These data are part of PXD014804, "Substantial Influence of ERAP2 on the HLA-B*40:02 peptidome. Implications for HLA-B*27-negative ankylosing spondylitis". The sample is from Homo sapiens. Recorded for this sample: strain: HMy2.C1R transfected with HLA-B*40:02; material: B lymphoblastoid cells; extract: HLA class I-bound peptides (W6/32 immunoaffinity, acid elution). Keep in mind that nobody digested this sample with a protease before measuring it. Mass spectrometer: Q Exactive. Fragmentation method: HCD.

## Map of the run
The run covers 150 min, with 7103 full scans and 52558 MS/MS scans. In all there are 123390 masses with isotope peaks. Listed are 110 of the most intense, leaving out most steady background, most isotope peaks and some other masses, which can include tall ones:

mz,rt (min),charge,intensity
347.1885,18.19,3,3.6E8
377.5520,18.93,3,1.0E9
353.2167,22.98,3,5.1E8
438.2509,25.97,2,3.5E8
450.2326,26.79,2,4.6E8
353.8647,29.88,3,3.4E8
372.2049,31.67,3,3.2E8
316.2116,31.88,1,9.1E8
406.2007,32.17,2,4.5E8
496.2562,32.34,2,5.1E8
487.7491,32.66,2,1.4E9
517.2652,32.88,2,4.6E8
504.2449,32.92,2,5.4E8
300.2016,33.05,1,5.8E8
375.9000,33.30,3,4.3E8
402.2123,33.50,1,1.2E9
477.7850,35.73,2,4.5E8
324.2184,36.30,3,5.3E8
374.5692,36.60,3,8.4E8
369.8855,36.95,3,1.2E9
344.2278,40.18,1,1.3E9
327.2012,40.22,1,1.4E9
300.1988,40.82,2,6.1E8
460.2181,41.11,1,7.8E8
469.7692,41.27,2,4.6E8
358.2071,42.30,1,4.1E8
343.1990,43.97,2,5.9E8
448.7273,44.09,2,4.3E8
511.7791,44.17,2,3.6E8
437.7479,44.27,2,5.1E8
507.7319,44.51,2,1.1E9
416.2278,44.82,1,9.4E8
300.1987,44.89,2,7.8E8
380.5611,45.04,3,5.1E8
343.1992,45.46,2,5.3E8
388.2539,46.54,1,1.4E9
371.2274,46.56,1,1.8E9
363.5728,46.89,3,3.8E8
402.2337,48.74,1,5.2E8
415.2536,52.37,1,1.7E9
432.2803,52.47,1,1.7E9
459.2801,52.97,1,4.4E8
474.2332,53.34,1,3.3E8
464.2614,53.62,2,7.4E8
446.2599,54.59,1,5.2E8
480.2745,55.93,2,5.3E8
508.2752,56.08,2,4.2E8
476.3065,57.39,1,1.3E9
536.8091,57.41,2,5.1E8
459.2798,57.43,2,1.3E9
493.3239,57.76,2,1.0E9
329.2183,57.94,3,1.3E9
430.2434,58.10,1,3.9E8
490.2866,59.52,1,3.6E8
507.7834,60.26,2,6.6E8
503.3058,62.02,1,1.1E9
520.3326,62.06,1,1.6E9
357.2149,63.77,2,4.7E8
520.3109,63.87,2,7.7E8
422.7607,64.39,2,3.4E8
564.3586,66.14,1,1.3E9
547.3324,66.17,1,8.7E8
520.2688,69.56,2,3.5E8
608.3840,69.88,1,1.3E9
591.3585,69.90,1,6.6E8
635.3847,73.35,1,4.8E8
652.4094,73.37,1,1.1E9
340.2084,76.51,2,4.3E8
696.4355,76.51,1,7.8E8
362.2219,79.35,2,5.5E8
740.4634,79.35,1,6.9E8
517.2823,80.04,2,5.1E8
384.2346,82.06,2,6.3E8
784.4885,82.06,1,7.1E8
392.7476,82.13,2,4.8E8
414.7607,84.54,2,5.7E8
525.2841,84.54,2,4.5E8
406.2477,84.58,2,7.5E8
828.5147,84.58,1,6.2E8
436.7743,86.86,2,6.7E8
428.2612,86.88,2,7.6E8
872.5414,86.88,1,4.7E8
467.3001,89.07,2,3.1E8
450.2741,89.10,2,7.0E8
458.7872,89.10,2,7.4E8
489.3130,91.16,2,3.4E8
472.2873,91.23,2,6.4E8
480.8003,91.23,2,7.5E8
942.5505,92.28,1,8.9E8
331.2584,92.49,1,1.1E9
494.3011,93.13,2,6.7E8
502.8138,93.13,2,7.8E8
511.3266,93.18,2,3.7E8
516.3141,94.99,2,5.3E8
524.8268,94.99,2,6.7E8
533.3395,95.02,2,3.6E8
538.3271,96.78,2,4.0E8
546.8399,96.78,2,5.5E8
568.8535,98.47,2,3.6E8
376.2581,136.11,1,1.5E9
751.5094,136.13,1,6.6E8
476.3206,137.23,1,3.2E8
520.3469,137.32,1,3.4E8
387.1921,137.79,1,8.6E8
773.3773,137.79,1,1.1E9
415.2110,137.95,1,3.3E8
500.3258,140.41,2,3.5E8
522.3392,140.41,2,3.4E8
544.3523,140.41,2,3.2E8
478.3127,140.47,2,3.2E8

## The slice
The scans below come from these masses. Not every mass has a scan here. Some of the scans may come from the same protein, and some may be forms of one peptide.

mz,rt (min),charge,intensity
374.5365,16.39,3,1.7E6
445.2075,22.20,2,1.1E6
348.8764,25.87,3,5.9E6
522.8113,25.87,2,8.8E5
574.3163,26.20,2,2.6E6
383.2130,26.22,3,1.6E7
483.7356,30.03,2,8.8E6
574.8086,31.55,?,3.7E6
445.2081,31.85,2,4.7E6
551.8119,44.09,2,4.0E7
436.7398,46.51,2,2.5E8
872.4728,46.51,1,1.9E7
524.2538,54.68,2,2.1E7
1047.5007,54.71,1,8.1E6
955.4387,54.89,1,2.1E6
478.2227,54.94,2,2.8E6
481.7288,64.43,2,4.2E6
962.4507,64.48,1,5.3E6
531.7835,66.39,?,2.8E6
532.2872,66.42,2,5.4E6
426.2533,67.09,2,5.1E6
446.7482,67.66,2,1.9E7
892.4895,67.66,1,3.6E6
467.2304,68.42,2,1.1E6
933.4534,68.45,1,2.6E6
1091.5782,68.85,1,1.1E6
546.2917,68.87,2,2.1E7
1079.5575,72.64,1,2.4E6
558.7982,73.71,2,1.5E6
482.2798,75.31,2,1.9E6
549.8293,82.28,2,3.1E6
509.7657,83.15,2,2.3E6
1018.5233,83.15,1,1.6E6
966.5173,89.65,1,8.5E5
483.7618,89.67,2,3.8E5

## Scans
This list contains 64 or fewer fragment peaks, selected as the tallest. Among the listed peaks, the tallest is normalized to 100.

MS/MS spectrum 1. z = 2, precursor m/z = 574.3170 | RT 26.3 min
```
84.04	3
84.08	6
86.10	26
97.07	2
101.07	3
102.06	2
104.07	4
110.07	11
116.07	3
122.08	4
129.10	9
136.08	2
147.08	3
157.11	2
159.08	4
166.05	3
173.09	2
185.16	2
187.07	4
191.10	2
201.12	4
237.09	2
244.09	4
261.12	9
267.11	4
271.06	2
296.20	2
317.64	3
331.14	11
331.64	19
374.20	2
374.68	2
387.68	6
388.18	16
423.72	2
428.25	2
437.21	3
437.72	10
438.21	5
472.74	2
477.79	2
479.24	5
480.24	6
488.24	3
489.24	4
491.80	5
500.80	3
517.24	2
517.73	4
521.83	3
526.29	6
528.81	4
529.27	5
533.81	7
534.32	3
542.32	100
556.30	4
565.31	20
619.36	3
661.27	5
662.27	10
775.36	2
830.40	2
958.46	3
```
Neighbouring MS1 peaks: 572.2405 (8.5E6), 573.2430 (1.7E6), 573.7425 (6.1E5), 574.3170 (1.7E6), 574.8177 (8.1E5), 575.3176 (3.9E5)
Ranking: {"REKDRLLAM[+15.9949]": "90%"}
From: THAP domain-containing protein 11 (THAP11, Q96EK4)
Ions assigned: 166.05 y1, 237.09 y2, 619.36 y5, 529.27 b4, 491.80 b8²⁺, 173.09 y2-CH4SO, 542.32 prec-CH4SO²⁺, 565.31 prec-H2O²⁺, 84.04 E-H2O immonium, 84.08 K-NH3 immonium, 86.10 L/I immonium, 102.06 E immonium

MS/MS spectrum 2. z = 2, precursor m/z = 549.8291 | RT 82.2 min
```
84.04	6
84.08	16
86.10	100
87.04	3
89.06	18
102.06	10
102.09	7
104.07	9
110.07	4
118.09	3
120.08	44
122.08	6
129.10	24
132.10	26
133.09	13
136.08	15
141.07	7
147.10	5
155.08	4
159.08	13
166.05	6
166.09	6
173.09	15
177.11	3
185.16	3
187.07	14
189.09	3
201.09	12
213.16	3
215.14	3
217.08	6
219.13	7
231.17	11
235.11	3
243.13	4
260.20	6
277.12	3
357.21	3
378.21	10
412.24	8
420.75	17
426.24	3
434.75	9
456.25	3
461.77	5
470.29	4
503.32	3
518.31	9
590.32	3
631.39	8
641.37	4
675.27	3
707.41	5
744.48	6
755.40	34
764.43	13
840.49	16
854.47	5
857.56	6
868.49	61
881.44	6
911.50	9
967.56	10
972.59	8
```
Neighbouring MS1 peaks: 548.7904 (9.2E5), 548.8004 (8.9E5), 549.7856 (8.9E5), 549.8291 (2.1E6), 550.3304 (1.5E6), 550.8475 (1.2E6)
Ranking: {"LERELNLVL": "98%"}
From: Fatty acid synthase (FASN, P49327)
Ions assigned: 132.10 y1, 231.17 y2, 243.13 b2, 641.37 b5, 755.40 b6, 378.21 b6²⁺, 868.49 b7, 434.75 b7²⁺, 967.56 b8, 213.16 y2-H2O, 426.24 b7-NH3²⁺, 215.14 a2, 840.49 a7, 84.04 E-H2O immonium, 86.10 L/I immonium, 102.06 E immonium

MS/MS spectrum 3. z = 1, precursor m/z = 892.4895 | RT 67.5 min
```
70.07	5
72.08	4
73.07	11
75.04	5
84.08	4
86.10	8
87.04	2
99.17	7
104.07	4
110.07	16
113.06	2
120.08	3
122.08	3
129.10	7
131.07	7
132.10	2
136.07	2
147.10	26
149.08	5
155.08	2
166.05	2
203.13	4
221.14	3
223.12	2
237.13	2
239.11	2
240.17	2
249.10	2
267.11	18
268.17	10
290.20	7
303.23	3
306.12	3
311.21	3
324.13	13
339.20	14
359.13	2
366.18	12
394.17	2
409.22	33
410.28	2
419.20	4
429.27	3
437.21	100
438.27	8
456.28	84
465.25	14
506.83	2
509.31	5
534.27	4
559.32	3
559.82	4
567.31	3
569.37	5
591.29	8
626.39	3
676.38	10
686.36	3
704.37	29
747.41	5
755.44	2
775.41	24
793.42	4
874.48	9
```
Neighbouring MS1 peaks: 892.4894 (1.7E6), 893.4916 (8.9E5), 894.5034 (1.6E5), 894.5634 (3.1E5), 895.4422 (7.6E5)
Ranking: {"HEGLPGLAV": "99%"}
From: Fatty acid synthase (FASN, P49327)
Ions assigned: 456.28 y5, 569.37 y6, 626.39 y7, 755.44 y8, 267.11 b2, 324.13 b3, 437.21 b4, 534.27 b5, 591.29 b6, 704.37 b7, 775.41 b8, 419.20 b4-H2O, 686.36 b7-H2O, 239.11 a2, 409.22 a4, 676.38 a7, 747.41 a8, 874.48 prec-H2O, 155.08 PG internal, 268.17 GLP internal, 339.20 PGLA internal, 70.07 P immonium, 72.08 V immonium, 86.10 L/I immonium, 110.07 H immonium

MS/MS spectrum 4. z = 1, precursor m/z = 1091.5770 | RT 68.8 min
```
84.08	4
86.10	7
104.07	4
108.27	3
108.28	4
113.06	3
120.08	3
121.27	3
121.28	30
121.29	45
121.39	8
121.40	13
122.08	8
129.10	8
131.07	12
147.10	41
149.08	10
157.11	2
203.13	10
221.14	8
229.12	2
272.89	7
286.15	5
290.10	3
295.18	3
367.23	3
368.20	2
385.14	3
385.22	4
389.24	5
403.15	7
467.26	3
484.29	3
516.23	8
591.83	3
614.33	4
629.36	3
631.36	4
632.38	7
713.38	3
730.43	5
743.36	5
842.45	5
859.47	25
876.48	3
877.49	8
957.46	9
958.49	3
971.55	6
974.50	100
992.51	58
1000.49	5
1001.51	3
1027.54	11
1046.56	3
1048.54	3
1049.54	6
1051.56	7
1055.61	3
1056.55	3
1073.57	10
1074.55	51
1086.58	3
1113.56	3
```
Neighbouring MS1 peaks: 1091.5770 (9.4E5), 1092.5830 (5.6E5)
Ranking: {"REVVFVEDV": "99%"}
From: E3 ubiquitin-protein ligase UBR5 (UBR5, O95071)
Ions assigned: 286.15 b2, 385.22 b3, 484.29 b4, 631.36 b5, 730.43 b6, 859.47 b7, 974.50 b8, 467.26 b4-NH3, 614.33 b5-NH3, 713.38 b6-NH3, 842.45 b7-NH3, 957.46 b8-NH3, 1073.57 prec-H2O, 1074.55 prec-NH3, 120.08 F immonium

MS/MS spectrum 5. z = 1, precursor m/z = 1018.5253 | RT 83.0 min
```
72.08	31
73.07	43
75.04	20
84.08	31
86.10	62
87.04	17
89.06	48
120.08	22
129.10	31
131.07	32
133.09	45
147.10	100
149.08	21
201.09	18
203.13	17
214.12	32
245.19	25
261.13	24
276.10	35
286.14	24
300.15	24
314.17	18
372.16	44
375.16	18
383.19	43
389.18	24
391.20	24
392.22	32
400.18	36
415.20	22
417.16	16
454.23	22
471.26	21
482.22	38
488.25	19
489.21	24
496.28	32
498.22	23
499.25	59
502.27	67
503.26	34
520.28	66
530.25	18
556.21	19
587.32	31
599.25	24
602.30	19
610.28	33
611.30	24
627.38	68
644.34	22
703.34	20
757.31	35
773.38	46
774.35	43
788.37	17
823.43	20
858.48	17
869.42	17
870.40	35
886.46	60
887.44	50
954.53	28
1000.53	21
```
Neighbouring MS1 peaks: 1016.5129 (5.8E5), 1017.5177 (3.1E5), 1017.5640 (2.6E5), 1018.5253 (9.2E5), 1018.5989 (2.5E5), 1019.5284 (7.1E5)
Ranking: {"GEVNVQM[+15.9949]LI": "99%"}
From: E3 ubiquitin-protein ligase UBR5 (UBR5, O95071)
Ions assigned: 245.19 y2, 392.22 y3, 520.28 y4, 286.14 b3, 400.18 b4, 499.25 b5, 774.35 b7, 887.44 b8, 502.27 y4-H2O, 503.26 y4-NH3, 482.22 b5-NH3, 610.28 b6-NH3, 757.31 b7-NH3, 823.43 b8-CH4SO, 869.42 b8-H2O, 870.40 b8-NH3, 471.26 a5, 954.53 prec-CH4SO, 1000.53 prec-H2O, 389.18 QM[+15.9949]L internal, 72.08 V immonium, 86.10 L/I immonium

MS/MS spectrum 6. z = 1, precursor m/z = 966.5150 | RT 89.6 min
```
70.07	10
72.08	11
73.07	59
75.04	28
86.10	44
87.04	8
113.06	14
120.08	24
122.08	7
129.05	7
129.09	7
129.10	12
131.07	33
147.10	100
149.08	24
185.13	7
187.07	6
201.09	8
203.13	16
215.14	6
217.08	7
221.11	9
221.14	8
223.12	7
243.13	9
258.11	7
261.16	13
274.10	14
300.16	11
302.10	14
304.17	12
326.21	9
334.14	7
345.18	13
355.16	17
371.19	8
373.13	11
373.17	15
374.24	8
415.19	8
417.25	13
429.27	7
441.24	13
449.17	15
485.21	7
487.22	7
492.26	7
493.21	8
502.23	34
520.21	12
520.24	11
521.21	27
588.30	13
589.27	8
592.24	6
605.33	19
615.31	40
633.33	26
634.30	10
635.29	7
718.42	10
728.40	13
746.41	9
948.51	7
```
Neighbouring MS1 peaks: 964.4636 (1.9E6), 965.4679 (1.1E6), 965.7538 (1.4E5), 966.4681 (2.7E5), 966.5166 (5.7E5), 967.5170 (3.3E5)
Ranking: {"SEGVFLLTT": "99%"}
From: Splicing factor, proline- and glutamine-rich (SFPQ, P23246)
Ions assigned: 221.11 y2, 217.08 b2, 274.10 b3, 373.17 b4, 520.24 b5, 633.33 b6, 746.41 b7, 429.27 y4-H2O, 355.16 b4-H2O, 502.23 b5-H2O, 615.31 b6-H2O, 728.40 b7-H2O, 345.18 a4, 605.33 a6, 718.42 a7, 948.51 prec-H2O, 304.17 GVF internal, 374.24 FLL internal, 417.25 GVFL internal, 72.08 V immonium, 86.10 L/I immonium, 120.08 F immonium

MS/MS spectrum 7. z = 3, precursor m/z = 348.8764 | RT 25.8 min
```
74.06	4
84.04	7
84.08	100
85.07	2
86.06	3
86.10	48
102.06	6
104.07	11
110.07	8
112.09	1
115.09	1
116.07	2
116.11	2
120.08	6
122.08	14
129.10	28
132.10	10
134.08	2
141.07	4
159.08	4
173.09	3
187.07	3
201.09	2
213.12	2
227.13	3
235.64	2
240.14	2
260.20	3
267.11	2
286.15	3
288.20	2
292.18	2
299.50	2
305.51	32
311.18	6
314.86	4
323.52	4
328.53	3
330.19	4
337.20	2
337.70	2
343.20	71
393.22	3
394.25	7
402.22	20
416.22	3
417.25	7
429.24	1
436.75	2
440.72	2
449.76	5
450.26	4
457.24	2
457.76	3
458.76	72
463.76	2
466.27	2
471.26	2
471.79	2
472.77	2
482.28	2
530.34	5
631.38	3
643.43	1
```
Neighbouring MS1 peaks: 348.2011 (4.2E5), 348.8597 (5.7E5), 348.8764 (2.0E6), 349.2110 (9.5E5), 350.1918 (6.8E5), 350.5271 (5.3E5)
Ranking: {"KEKENRKL": "99%"}
From: Rho-associated protein kinase 2 (ROCK2, O75116) (or a close relative)
Ions assigned: 132.10 y1, 260.20 y2, 530.34 y4, 458.76 y7²⁺, 393.22 b6²⁺, 240.14 b2-H2O, 343.20 prec-NH3³⁺, 84.04 E-H2O immonium, 84.08 K-NH3 immonium, 86.10 L/I immonium, 102.06 E immonium, 112.09 R-NH3 immonium

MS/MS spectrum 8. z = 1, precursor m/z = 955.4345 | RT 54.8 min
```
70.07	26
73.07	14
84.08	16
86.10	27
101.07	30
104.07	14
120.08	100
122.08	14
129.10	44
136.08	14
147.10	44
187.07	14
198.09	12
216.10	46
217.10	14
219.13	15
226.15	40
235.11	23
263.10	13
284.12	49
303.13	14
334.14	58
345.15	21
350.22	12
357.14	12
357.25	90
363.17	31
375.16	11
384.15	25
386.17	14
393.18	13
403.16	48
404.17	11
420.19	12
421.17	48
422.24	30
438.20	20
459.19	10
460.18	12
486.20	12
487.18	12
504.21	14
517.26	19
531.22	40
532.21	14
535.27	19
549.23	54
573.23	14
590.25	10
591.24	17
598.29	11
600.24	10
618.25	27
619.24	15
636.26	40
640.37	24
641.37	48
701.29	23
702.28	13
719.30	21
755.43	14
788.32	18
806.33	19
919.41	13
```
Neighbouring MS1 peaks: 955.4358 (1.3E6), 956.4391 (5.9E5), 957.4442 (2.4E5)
Ranking: {"ADFSQSTSI": "99%"}
From: Fanconi anemia group I protein (FANCI, Q9NVI1)
Ions assigned: 219.13 y2, 535.27 y5, 187.07 b2, 334.14 b3, 421.17 b4, 549.23 b5, 636.26 b6, 517.26 y5-H2O, 403.16 b4-H2O, 531.22 b5-H2O, 532.21 b5-NH3, 618.25 b6-H2O, 619.24 b6-NH3, 719.30 b7-H2O, 806.33 b8-H2O, 393.18 a4, 303.13 SQS internal, 345.15 FSQ-H2O internal, 363.17 FSQ internal, 404.17 SQST internal, 86.10 L/I immonium, 101.07 Q immonium, 120.08 F immonium

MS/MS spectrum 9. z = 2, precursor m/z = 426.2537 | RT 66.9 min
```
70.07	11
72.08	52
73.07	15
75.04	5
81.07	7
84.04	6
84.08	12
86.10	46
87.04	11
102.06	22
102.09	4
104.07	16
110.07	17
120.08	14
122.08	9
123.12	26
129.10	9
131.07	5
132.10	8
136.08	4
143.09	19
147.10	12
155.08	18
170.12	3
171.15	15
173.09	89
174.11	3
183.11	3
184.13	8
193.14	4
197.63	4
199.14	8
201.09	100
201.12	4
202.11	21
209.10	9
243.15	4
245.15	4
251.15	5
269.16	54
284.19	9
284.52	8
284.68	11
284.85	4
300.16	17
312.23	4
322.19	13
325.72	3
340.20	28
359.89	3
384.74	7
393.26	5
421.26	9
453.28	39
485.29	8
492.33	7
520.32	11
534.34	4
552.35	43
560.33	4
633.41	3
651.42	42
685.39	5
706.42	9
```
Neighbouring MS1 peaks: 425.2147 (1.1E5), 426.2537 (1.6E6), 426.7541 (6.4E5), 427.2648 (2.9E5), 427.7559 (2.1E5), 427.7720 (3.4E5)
Ranking: {"AEVVLAHL": "99%"}
From: Dolichyl-diphosphooligosaccharide--protein glycosyltransferase subunit 1 (RPN1, P04843)
Ions assigned: 132.10 y1, 269.16 y2, 340.20 y3, 453.28 y4, 552.35 y5, 651.42 y6, 201.09 b2, 300.16 b3, 251.15 y2-H2O, 322.19 y3-H2O, 173.09 a2, 171.15 VV-CO internal, 199.14 VV internal, 209.10 AH internal, 312.23 VVL internal, 421.26 VLAH internal, 72.08 V immonium, 84.04 E-H2O immonium, 86.10 L/I immonium, 102.06 E immonium, 110.07 H immonium

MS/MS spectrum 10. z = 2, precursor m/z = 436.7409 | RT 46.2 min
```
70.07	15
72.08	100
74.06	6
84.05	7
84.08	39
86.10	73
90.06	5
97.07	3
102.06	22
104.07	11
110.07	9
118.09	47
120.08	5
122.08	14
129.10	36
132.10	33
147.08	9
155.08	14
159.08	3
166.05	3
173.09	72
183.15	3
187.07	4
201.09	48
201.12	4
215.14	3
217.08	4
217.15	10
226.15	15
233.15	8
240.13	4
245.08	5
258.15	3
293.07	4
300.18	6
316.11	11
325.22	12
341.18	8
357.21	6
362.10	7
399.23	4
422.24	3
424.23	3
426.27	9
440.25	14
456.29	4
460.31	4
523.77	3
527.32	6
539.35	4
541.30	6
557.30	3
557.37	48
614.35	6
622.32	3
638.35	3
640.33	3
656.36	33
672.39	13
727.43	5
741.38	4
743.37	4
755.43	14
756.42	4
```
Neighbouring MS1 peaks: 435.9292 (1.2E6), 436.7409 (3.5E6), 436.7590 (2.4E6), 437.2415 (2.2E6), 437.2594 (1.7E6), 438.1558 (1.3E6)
Ranking: {"AEDPKVTL": "99%"}
From: DNA dC->dU-editing enzyme APOBEC-3G (APOBEC3G, Q9HC16)
Ions assigned: 132.10 y1, 233.15 y2, 460.31 y4, 557.37 y5, 672.39 y6, 201.09 b2, 316.11 b3, 640.33 b6, 741.38 b7, 215.14 y2-H2O, 539.35 y5-H2O, 622.32 b6-H2O, 173.09 a2, 201.12 VT internal, 217.08 ED-CO internal, 226.15 PK internal, 245.08 ED internal, 325.22 PKV internal, 341.18 DPK internal, 426.27 PKVT internal, 440.25 DPKV internal, 70.07 P immonium, 72.08 V immonium, 74.06 T immonium, 84.05 E-H2O immonium, 84.08 K-NH3 immonium, 86.10 L/I immonium, 102.06 E immonium

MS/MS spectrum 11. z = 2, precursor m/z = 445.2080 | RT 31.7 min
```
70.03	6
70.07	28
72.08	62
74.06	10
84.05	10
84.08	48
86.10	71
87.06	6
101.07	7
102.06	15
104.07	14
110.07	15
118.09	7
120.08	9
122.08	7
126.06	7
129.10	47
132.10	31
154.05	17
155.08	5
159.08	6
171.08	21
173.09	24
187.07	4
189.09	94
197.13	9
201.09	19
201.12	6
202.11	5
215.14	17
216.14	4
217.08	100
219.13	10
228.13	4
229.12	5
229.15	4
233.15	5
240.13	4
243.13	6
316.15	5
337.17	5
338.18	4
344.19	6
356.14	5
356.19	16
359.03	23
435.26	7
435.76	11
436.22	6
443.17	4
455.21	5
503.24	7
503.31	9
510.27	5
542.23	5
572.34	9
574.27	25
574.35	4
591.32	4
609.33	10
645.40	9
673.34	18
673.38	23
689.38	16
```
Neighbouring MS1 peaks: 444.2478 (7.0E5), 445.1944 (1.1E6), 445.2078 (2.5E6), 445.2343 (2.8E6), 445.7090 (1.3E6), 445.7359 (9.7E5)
Ranking: {"SEVAM[+15.9949]HSL": "99%"}
From: Bcl-2-interacting killer (BIK, Q13323)
Ions assigned: 132.10 y1, 219.13 y2, 356.19 y3, 574.27 y5, 673.34 y6, 337.17 y6²⁺, 217.08 b2, 316.15 b3, 201.12 y2-H2O, 338.18 y3-H2O, 510.27 y5-CH4SO, 609.33 y6-CH4SO, 189.09 a2, 229.12 EV internal, 356.14 AM[+15.9949]H internal, 443.17 AM[+15.9949]HS internal, 455.21 VAM[+15.9949]H internal, 72.08 V immonium, 84.05 E-H2O immonium, 86.10 L/I immonium, 102.06 E immonium, 110.07 H immonium

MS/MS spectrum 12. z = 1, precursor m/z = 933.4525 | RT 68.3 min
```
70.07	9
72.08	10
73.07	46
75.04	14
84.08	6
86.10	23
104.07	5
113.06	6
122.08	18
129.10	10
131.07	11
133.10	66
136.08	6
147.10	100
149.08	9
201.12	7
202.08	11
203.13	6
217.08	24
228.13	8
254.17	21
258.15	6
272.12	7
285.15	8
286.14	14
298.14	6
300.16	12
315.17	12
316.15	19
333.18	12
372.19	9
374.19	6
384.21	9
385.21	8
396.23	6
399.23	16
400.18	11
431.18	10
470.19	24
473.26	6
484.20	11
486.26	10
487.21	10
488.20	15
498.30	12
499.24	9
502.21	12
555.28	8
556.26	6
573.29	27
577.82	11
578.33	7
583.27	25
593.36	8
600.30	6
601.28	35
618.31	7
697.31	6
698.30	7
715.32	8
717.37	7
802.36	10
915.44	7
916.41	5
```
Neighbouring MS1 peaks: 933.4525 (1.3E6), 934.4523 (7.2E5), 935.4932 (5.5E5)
Ranking: {"SEVDGLNSL": "99%"}
From: E3 ubiquitin-protein ligase MYCBP2 (MYCBP2, O75592)
Ions assigned: 333.18 y3, 618.31 y6, 717.37 y7, 217.08 b2, 316.15 b3, 431.18 b4, 488.20 b5, 601.28 b6, 715.32 b7, 802.36 b8, 201.12 y2-H2O, 315.17 y3-H2O, 486.26 y5-NH3, 600.30 y6-H2O, 470.19 b5-H2O, 583.27 b6-H2O, 697.31 b7-H2O, 698.30 b7-NH3, 573.29 a6, 915.44 prec-H2O, 916.41 prec-NH3, 272.12 VDG internal, 286.14 DGL internal, 372.19 GLNS internal, 385.21 VDGL internal, 400.18 DGLN internal, 72.08 V immonium, 86.10 L/I immonium

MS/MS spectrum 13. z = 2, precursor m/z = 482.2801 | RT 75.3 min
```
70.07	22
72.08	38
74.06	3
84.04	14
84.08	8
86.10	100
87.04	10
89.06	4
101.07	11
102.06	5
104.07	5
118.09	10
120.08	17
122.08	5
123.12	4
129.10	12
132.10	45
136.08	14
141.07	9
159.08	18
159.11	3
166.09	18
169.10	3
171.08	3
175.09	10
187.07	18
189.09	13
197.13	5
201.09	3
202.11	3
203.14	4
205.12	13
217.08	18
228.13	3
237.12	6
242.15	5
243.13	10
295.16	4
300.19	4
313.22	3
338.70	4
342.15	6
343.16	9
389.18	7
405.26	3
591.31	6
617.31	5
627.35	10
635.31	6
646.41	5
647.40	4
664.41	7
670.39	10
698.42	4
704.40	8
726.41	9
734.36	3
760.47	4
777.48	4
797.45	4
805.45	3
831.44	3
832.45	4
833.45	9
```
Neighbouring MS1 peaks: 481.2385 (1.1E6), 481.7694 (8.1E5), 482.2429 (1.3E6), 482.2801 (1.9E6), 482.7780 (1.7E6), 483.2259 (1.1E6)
Ranking: {"GEIKYLQL": "99%"}
From: DNA replication licensing factor MCM6 (MCM6, Q14566)
Ions assigned: 132.10 y1, 777.48 y6, 187.07 b2, 591.31 b5, 704.40 b6, 242.15 y2-H2O, 243.13 y2-NH3, 760.47 y6-NH3, 159.08 a2, 84.04 E-H2O immonium, 84.08 K-NH3 immonium, 86.10 L/I immonium, 101.07 Q immonium, 102.06 E immonium, 136.08 Y immonium

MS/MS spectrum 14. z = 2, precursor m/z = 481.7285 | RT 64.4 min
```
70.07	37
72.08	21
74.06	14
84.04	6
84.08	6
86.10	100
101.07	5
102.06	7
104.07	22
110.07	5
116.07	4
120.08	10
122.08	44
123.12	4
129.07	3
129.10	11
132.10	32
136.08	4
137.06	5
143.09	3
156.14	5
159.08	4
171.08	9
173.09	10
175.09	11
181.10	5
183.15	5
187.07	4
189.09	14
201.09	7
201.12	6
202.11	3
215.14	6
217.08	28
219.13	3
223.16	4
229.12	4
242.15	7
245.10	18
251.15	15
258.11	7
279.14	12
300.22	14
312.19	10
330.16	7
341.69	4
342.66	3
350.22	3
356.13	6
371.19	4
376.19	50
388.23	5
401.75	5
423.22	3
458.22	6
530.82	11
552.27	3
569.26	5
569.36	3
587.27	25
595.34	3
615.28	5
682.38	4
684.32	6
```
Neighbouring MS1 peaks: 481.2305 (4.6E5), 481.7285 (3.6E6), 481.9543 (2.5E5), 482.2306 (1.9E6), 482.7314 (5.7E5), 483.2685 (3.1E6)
Ranking: {"TDIQEPM[+15.9949]L": "98%"}
From: Ubiquilin-1 (UBQLN1, Q9UMX0) (or a close relative)
Ions assigned: 132.10 y1, 279.14 y2, 376.19 y3, 217.08 b2, 330.16 b3, 458.22 b4, 587.27 b5, 684.32 b6, 215.14 y2-CH4SO, 312.19 y3-CH4SO, 615.28 y5-H2O, 682.38 y6-CH4SO, 74.06 a1, 189.09 a2, 201.12 DI-CO internal, 229.12 DI internal, 242.15 IQ internal, 245.10 PM[+15.9949] internal, 258.11 QE internal, 371.19 IQE internal, 70.07 P immonium, 84.04 E-H2O immonium, 86.10 L/I immonium, 101.07 Q immonium, 102.06 E immonium

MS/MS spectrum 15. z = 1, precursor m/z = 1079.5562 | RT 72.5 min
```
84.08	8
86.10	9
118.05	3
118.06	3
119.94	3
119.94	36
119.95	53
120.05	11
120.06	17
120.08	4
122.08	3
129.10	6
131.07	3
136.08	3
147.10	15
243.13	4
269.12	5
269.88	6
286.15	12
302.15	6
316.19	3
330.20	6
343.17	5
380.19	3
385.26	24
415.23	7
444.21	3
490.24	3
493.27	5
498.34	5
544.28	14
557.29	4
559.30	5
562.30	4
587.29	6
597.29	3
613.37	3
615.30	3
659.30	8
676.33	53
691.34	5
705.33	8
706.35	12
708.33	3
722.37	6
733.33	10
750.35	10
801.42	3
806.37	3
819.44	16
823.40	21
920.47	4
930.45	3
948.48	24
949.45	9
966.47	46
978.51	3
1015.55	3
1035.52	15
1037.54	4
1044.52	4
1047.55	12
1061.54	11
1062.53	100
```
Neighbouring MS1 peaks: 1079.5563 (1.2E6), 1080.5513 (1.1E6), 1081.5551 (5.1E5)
Ranking: {"REGPFYPTL": "99%"}
From: Malignant T-cell-amplified sequence 1 (MCTS1, Q9ULC4)
Ions assigned: 330.20 y3, 493.27 y4, 286.15 b2, 343.17 b3, 587.29 b5, 750.35 b6, 948.48 b8, 733.33 b6-NH3, 930.45 b8-H2O, 559.30 a5, 1061.54 prec-H2O, 1062.53 prec-NH3, 302.15 GPF internal, 86.10 L/I immonium, 120.08 F immonium, 136.08 Y immonium
Likely interfering peptide: KEFPGFLEN [z=1] - 676.33 y6, 706.35 b6, 819.44 b7, 823.40 y7

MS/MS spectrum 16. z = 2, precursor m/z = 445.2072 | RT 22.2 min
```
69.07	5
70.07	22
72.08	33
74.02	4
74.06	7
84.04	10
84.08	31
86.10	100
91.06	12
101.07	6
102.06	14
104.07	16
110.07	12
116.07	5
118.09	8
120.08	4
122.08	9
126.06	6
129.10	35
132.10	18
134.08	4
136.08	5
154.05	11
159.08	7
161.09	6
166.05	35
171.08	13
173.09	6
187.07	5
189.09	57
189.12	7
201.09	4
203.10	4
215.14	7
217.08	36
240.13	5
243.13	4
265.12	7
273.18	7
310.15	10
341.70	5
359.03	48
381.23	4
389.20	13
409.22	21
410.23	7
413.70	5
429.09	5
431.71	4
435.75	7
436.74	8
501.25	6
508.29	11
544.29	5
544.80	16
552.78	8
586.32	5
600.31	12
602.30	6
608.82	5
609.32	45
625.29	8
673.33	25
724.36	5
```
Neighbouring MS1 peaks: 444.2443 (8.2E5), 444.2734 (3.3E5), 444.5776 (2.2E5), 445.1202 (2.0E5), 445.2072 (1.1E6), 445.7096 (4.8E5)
Ranking: {"SEATHVVM[+15.9949]": "99%"}
From: DNA-directed DNA/RNA polymerase mu (POLM, Q9NP87)
Ions assigned: 166.05 y1, 265.12 y2, 501.25 y4, 602.30 y5, 673.33 y6, 217.08 b2, 625.29 b6, 724.36 b7, 189.09 a2, 310.15 ATH internal, 409.22 ATHV internal, 72.08 V immonium, 74.06 T immonium, 84.04 E-H2O immonium, 102.06 E immonium, 110.07 H immonium

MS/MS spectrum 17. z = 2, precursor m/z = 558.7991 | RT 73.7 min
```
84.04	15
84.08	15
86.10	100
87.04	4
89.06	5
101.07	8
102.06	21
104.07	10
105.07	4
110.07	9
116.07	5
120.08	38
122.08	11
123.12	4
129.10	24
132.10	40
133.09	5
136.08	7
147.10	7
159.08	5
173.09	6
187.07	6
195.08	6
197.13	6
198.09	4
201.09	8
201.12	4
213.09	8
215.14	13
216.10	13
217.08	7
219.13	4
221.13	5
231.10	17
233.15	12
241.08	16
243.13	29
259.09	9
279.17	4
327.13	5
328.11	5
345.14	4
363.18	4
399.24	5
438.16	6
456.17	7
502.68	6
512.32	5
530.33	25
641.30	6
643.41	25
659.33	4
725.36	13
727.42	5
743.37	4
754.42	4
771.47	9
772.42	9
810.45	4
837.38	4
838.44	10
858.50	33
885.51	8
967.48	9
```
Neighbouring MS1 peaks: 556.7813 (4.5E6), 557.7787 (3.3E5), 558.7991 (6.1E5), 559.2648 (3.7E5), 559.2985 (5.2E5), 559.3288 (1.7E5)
Ranking: {"EESQIRIEL": "99%"}
From: Rho-associated protein kinase 2 (ROCK2, O75116)
Ions assigned: 132.10 y1, 530.33 y4, 643.41 y5, 771.47 y6, 858.50 y7, 259.09 b2, 743.37 b6, 243.13 y2-H2O, 512.32 y4-H2O, 241.08 b2-H2O, 328.11 b3-H2O, 456.17 b4-H2O, 725.36 b6-H2O, 363.18 b6-H2O²⁺, 838.44 b7-H2O, 967.48 b8-H2O, 102.06 a1, 231.10 a2, 198.09 SQ-H2O internal, 216.10 SQ internal, 217.08 ES internal, 327.13 ESQ-H2O internal, 345.14 ESQ internal, 399.24 RIE internal, 84.04 E-H2O immonium, 86.10 L/I immonium, 101.07 Q immonium

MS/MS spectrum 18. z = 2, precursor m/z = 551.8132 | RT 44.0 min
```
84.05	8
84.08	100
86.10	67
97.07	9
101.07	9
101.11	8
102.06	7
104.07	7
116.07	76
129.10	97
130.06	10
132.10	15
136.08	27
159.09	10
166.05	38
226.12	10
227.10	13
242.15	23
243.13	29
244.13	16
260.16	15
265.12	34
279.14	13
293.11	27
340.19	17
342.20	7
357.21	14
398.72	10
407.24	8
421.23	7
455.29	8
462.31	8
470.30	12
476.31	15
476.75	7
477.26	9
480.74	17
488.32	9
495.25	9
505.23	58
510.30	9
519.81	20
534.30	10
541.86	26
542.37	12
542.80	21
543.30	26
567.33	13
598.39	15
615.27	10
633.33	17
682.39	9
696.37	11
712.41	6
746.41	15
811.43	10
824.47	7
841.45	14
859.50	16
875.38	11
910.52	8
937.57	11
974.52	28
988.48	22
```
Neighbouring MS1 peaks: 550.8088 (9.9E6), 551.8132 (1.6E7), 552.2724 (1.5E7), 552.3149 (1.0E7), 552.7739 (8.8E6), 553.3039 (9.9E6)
Ranking: {"KDILKPEIM[+15.9949]": "99%"}
From: Exosome complex component RRP4 (EXOSC2, Q13868)
Ions assigned: 166.05 y1, 279.14 y2, 505.23 y4, 633.33 y5, 746.41 y6, 859.50 y7, 974.52 y8, 244.13 b2, 357.21 b3, 470.30 b4, 598.39 b5, 937.57 b8, 910.52 y8-CH4SO, 226.12 b2-H2O, 227.10 b2-NH3, 340.19 b3-NH3, 101.11 a1, 519.81 prec-CH4SO²⁺, 543.30 prec-NH3²⁺, 342.20 DIL internal, 84.05 E-H2O immonium, 84.08 K-NH3 immonium, 86.10 L/I immonium, 102.06 E immonium

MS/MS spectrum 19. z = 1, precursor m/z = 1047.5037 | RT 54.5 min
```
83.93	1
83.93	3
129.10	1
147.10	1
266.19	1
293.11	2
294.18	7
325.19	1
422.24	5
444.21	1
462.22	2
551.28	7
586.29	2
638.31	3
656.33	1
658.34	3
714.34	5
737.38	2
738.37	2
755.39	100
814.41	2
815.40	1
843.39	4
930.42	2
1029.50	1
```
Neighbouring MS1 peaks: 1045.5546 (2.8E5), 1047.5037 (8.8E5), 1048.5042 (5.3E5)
Ranking: {"YEPPVQESV": "99%"}
From: Small ribosomal subunit protein eS1 (RPS3A, P61247)
Ions assigned: 462.22 y4, 658.34 y6, 755.39 y7, 293.11 b2, 586.29 b5, 714.34 b6, 843.39 b7, 930.42 b8, 444.21 y4-H2O, 737.38 y7-H2O, 738.37 y7-NH3, 294.18 PPV internal, 325.19 PVQ internal, 422.24 PPVQ internal, 551.28 PPVQE internal, 638.31 PPVQES internal

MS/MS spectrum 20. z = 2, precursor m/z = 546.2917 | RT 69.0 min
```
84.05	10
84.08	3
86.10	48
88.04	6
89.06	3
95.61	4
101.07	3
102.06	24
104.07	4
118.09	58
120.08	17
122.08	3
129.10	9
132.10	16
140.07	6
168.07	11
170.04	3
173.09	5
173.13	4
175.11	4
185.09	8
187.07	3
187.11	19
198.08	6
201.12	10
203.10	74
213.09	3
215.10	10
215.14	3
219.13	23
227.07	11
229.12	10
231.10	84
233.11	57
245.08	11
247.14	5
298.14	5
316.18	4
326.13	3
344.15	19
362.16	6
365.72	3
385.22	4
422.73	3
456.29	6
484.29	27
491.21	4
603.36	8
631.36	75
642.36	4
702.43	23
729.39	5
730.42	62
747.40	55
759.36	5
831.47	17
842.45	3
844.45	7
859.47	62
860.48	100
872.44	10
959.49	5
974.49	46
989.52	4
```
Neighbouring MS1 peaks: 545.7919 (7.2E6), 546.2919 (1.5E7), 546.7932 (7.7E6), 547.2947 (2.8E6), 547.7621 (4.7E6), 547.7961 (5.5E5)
Same neutral mass as scan 4, at another charge and at about the same time. The peaks in common include scan 4's b3, b4, b5, b6, b7 and b8.
Ranking: {"REVVFVEDV": "99%"}
From: E3 ubiquitin-protein ligase UBR5 (UBR5, O95071)
Ions assigned: 118.09 y1, 233.11 y2, 362.16 y3, 385.22 b3, 484.29 b4, 631.36 b5, 316.18 b5²⁺, 730.42 b6, 365.72 b6²⁺, 859.47 b7, 974.49 b8, 215.10 y2-H2O, 344.15 y3-H2O, 842.45 b7-NH3, 456.29 a4, 603.36 a5, 702.43 a6, 831.47 a7, 491.21 FVED internal, 84.05 E-H2O immonium, 88.04 D immonium, 102.06 E immonium, 120.08 F immonium

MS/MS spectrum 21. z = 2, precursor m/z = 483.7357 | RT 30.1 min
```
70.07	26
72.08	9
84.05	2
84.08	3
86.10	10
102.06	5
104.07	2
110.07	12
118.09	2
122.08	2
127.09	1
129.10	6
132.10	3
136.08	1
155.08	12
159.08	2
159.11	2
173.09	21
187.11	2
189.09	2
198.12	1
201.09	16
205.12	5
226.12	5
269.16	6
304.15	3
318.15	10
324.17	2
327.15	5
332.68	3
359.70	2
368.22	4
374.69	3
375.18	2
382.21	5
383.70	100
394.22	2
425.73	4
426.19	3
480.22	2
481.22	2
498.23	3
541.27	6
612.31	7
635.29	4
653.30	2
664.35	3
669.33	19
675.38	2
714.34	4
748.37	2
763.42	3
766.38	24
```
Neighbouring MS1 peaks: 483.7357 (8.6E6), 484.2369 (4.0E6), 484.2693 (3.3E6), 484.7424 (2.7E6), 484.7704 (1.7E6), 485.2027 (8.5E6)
Ranking: {"AEPGAGSQHL": "99%"}
From: DNA replication licensing factor MCM6 (MCM6, Q14566)
Ions assigned: 132.10 y1, 269.16 y2, 541.27 y5, 612.31 y6, 669.33 y7, 766.38 y8, 383.70 y8²⁺, 201.09 b2, 426.19 b5, 748.37 y8-H2O, 374.69 y8-H2O²⁺, 375.18 y8-NH3²⁺, 173.09 a2, 127.09 PG-CO internal, 155.08 PG internal, 226.12 PGA internal, 498.23 PGAGSQ internal, 70.07 P immonium, 84.05 E-H2O immonium, 86.10 L/I immonium, 102.06 E immonium, 110.07 H immonium

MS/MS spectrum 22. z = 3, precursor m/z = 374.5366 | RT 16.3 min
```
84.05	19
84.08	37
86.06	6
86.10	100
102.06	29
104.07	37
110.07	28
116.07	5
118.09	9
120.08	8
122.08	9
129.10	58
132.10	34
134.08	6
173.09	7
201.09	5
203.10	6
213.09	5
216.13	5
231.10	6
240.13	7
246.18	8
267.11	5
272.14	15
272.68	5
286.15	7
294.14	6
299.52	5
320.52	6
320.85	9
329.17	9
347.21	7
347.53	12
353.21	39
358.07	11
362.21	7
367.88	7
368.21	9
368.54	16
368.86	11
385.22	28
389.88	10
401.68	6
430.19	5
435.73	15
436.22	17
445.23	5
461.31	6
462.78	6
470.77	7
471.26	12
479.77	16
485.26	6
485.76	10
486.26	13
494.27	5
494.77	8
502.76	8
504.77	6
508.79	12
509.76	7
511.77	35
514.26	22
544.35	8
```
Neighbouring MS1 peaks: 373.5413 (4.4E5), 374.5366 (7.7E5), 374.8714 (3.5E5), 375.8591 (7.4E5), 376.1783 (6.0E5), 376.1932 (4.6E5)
Ranking: {"RDLEM[+15.9949]SKKV": "99%"}
From: Sororin (CDCA5, Q96FF9)
Ions assigned: 118.09 y1, 246.18 y2, 461.31 y4, 272.14 b2, 385.22 b3, 514.26 b4, 502.76 b8²⁺, 544.35 y5-CH4SO, 353.21 prec-CH4SO³⁺, 368.54 prec-H2O³⁺, 368.86 prec-NH3³⁺, 84.05 E-H2O immonium, 84.08 K-NH3 immonium, 86.10 L/I immonium, 102.06 E immonium

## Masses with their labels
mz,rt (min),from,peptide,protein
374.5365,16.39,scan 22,RDLEM[+15.9949]SKKV,CDCA5
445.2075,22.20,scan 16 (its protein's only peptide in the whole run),SEATHVVM[+15.9949],POLM (rests on one peptide)
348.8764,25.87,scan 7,KEKENRKL,ROCK2 (or a close relative)
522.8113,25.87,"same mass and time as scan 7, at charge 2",KEKENRKL,ROCK2 (or a close relative)
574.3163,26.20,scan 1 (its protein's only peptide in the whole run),REKDRLLAM[+15.9949],THAP11 (rests on one peptide)
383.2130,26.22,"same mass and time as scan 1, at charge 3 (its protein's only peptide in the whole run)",REKDRLLAM[+15.9949],THAP11 (rests on one peptide)
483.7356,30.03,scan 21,AEPGAGSQHL,MCM6
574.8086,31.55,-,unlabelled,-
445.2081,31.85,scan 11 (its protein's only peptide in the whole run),SEVAM[+15.9949]HSL,BIK (rests on one peptide)
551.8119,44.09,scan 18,KDILKPEIM[+15.9949],EXOSC2
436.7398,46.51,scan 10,AEDPKVTL,APOBEC3G
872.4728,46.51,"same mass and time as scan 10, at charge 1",AEDPKVTL,APOBEC3G
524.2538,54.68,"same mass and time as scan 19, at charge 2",YEPPVQESV,RPS3A
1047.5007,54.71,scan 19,YEPPVQESV,RPS3A
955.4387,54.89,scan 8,ADFSQSTSI,FANCI
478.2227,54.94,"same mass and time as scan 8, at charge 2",ADFSQSTSI,FANCI
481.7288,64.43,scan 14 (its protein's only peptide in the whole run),TDIQEPM[+15.9949]L,UBQLN1 (or a close relative) (rests on one peptide)
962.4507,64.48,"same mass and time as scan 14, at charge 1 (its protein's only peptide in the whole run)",TDIQEPM[+15.9949]L,UBQLN1 (or a close relative) (rests on one peptide)
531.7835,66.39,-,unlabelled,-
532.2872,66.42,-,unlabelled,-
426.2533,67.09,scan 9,AEVVLAHL,RPN1
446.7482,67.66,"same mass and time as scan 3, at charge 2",HEGLPGLAV,FASN
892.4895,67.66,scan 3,HEGLPGLAV,FASN
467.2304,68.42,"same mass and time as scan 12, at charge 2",SEVDGLNSL,MYCBP2
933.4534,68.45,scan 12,SEVDGLNSL,MYCBP2
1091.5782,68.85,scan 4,REVVFVEDV,UBR5
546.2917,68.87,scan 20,REVVFVEDV,UBR5
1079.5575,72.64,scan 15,REGPFYPTL,MCTS1
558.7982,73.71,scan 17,EESQIRIEL,ROCK2
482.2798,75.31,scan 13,GEIKYLQL,MCM6
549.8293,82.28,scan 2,LERELNLVL,FASN
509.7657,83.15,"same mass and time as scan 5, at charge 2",GEVNVQM[+15.9949]LI,UBR5
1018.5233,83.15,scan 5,GEVNVQM[+15.9949]LI,UBR5
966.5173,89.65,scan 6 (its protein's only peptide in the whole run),SEGVFLLTT,SFPQ (rests on one peptide)
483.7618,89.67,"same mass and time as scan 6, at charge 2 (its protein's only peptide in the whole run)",SEGVFLLTT,SFPQ (rests on one peptide)

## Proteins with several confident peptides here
- Scans 2 and 3: 2 peptides of Fatty acid synthase (FASN, P49327). These scans cover residues 2050-2058 and 2166-2174 of its 2511 residues.
- Scans 4, 5 and 20: 2 peptides of E3 ubiquitin-protein ligase UBR5 (UBR5, O95071). These scans cover residues 654-662 and 2683-2691 of its 2799 residues.
- Scans 7 and 17: 2 peptides of Rho-associated protein kinase 2 (ROCK2, O75116). These scans cover residues 1059-1066 and 1097-1105 of its 1388 residues. 1 of the peptides could also come from a close relative.
- Scans 13 and 21: 2 peptides of DNA replication licensing factor MCM6 (MCM6, Q14566). These scans cover residues 7-16 and 42-49 of its 821 residues.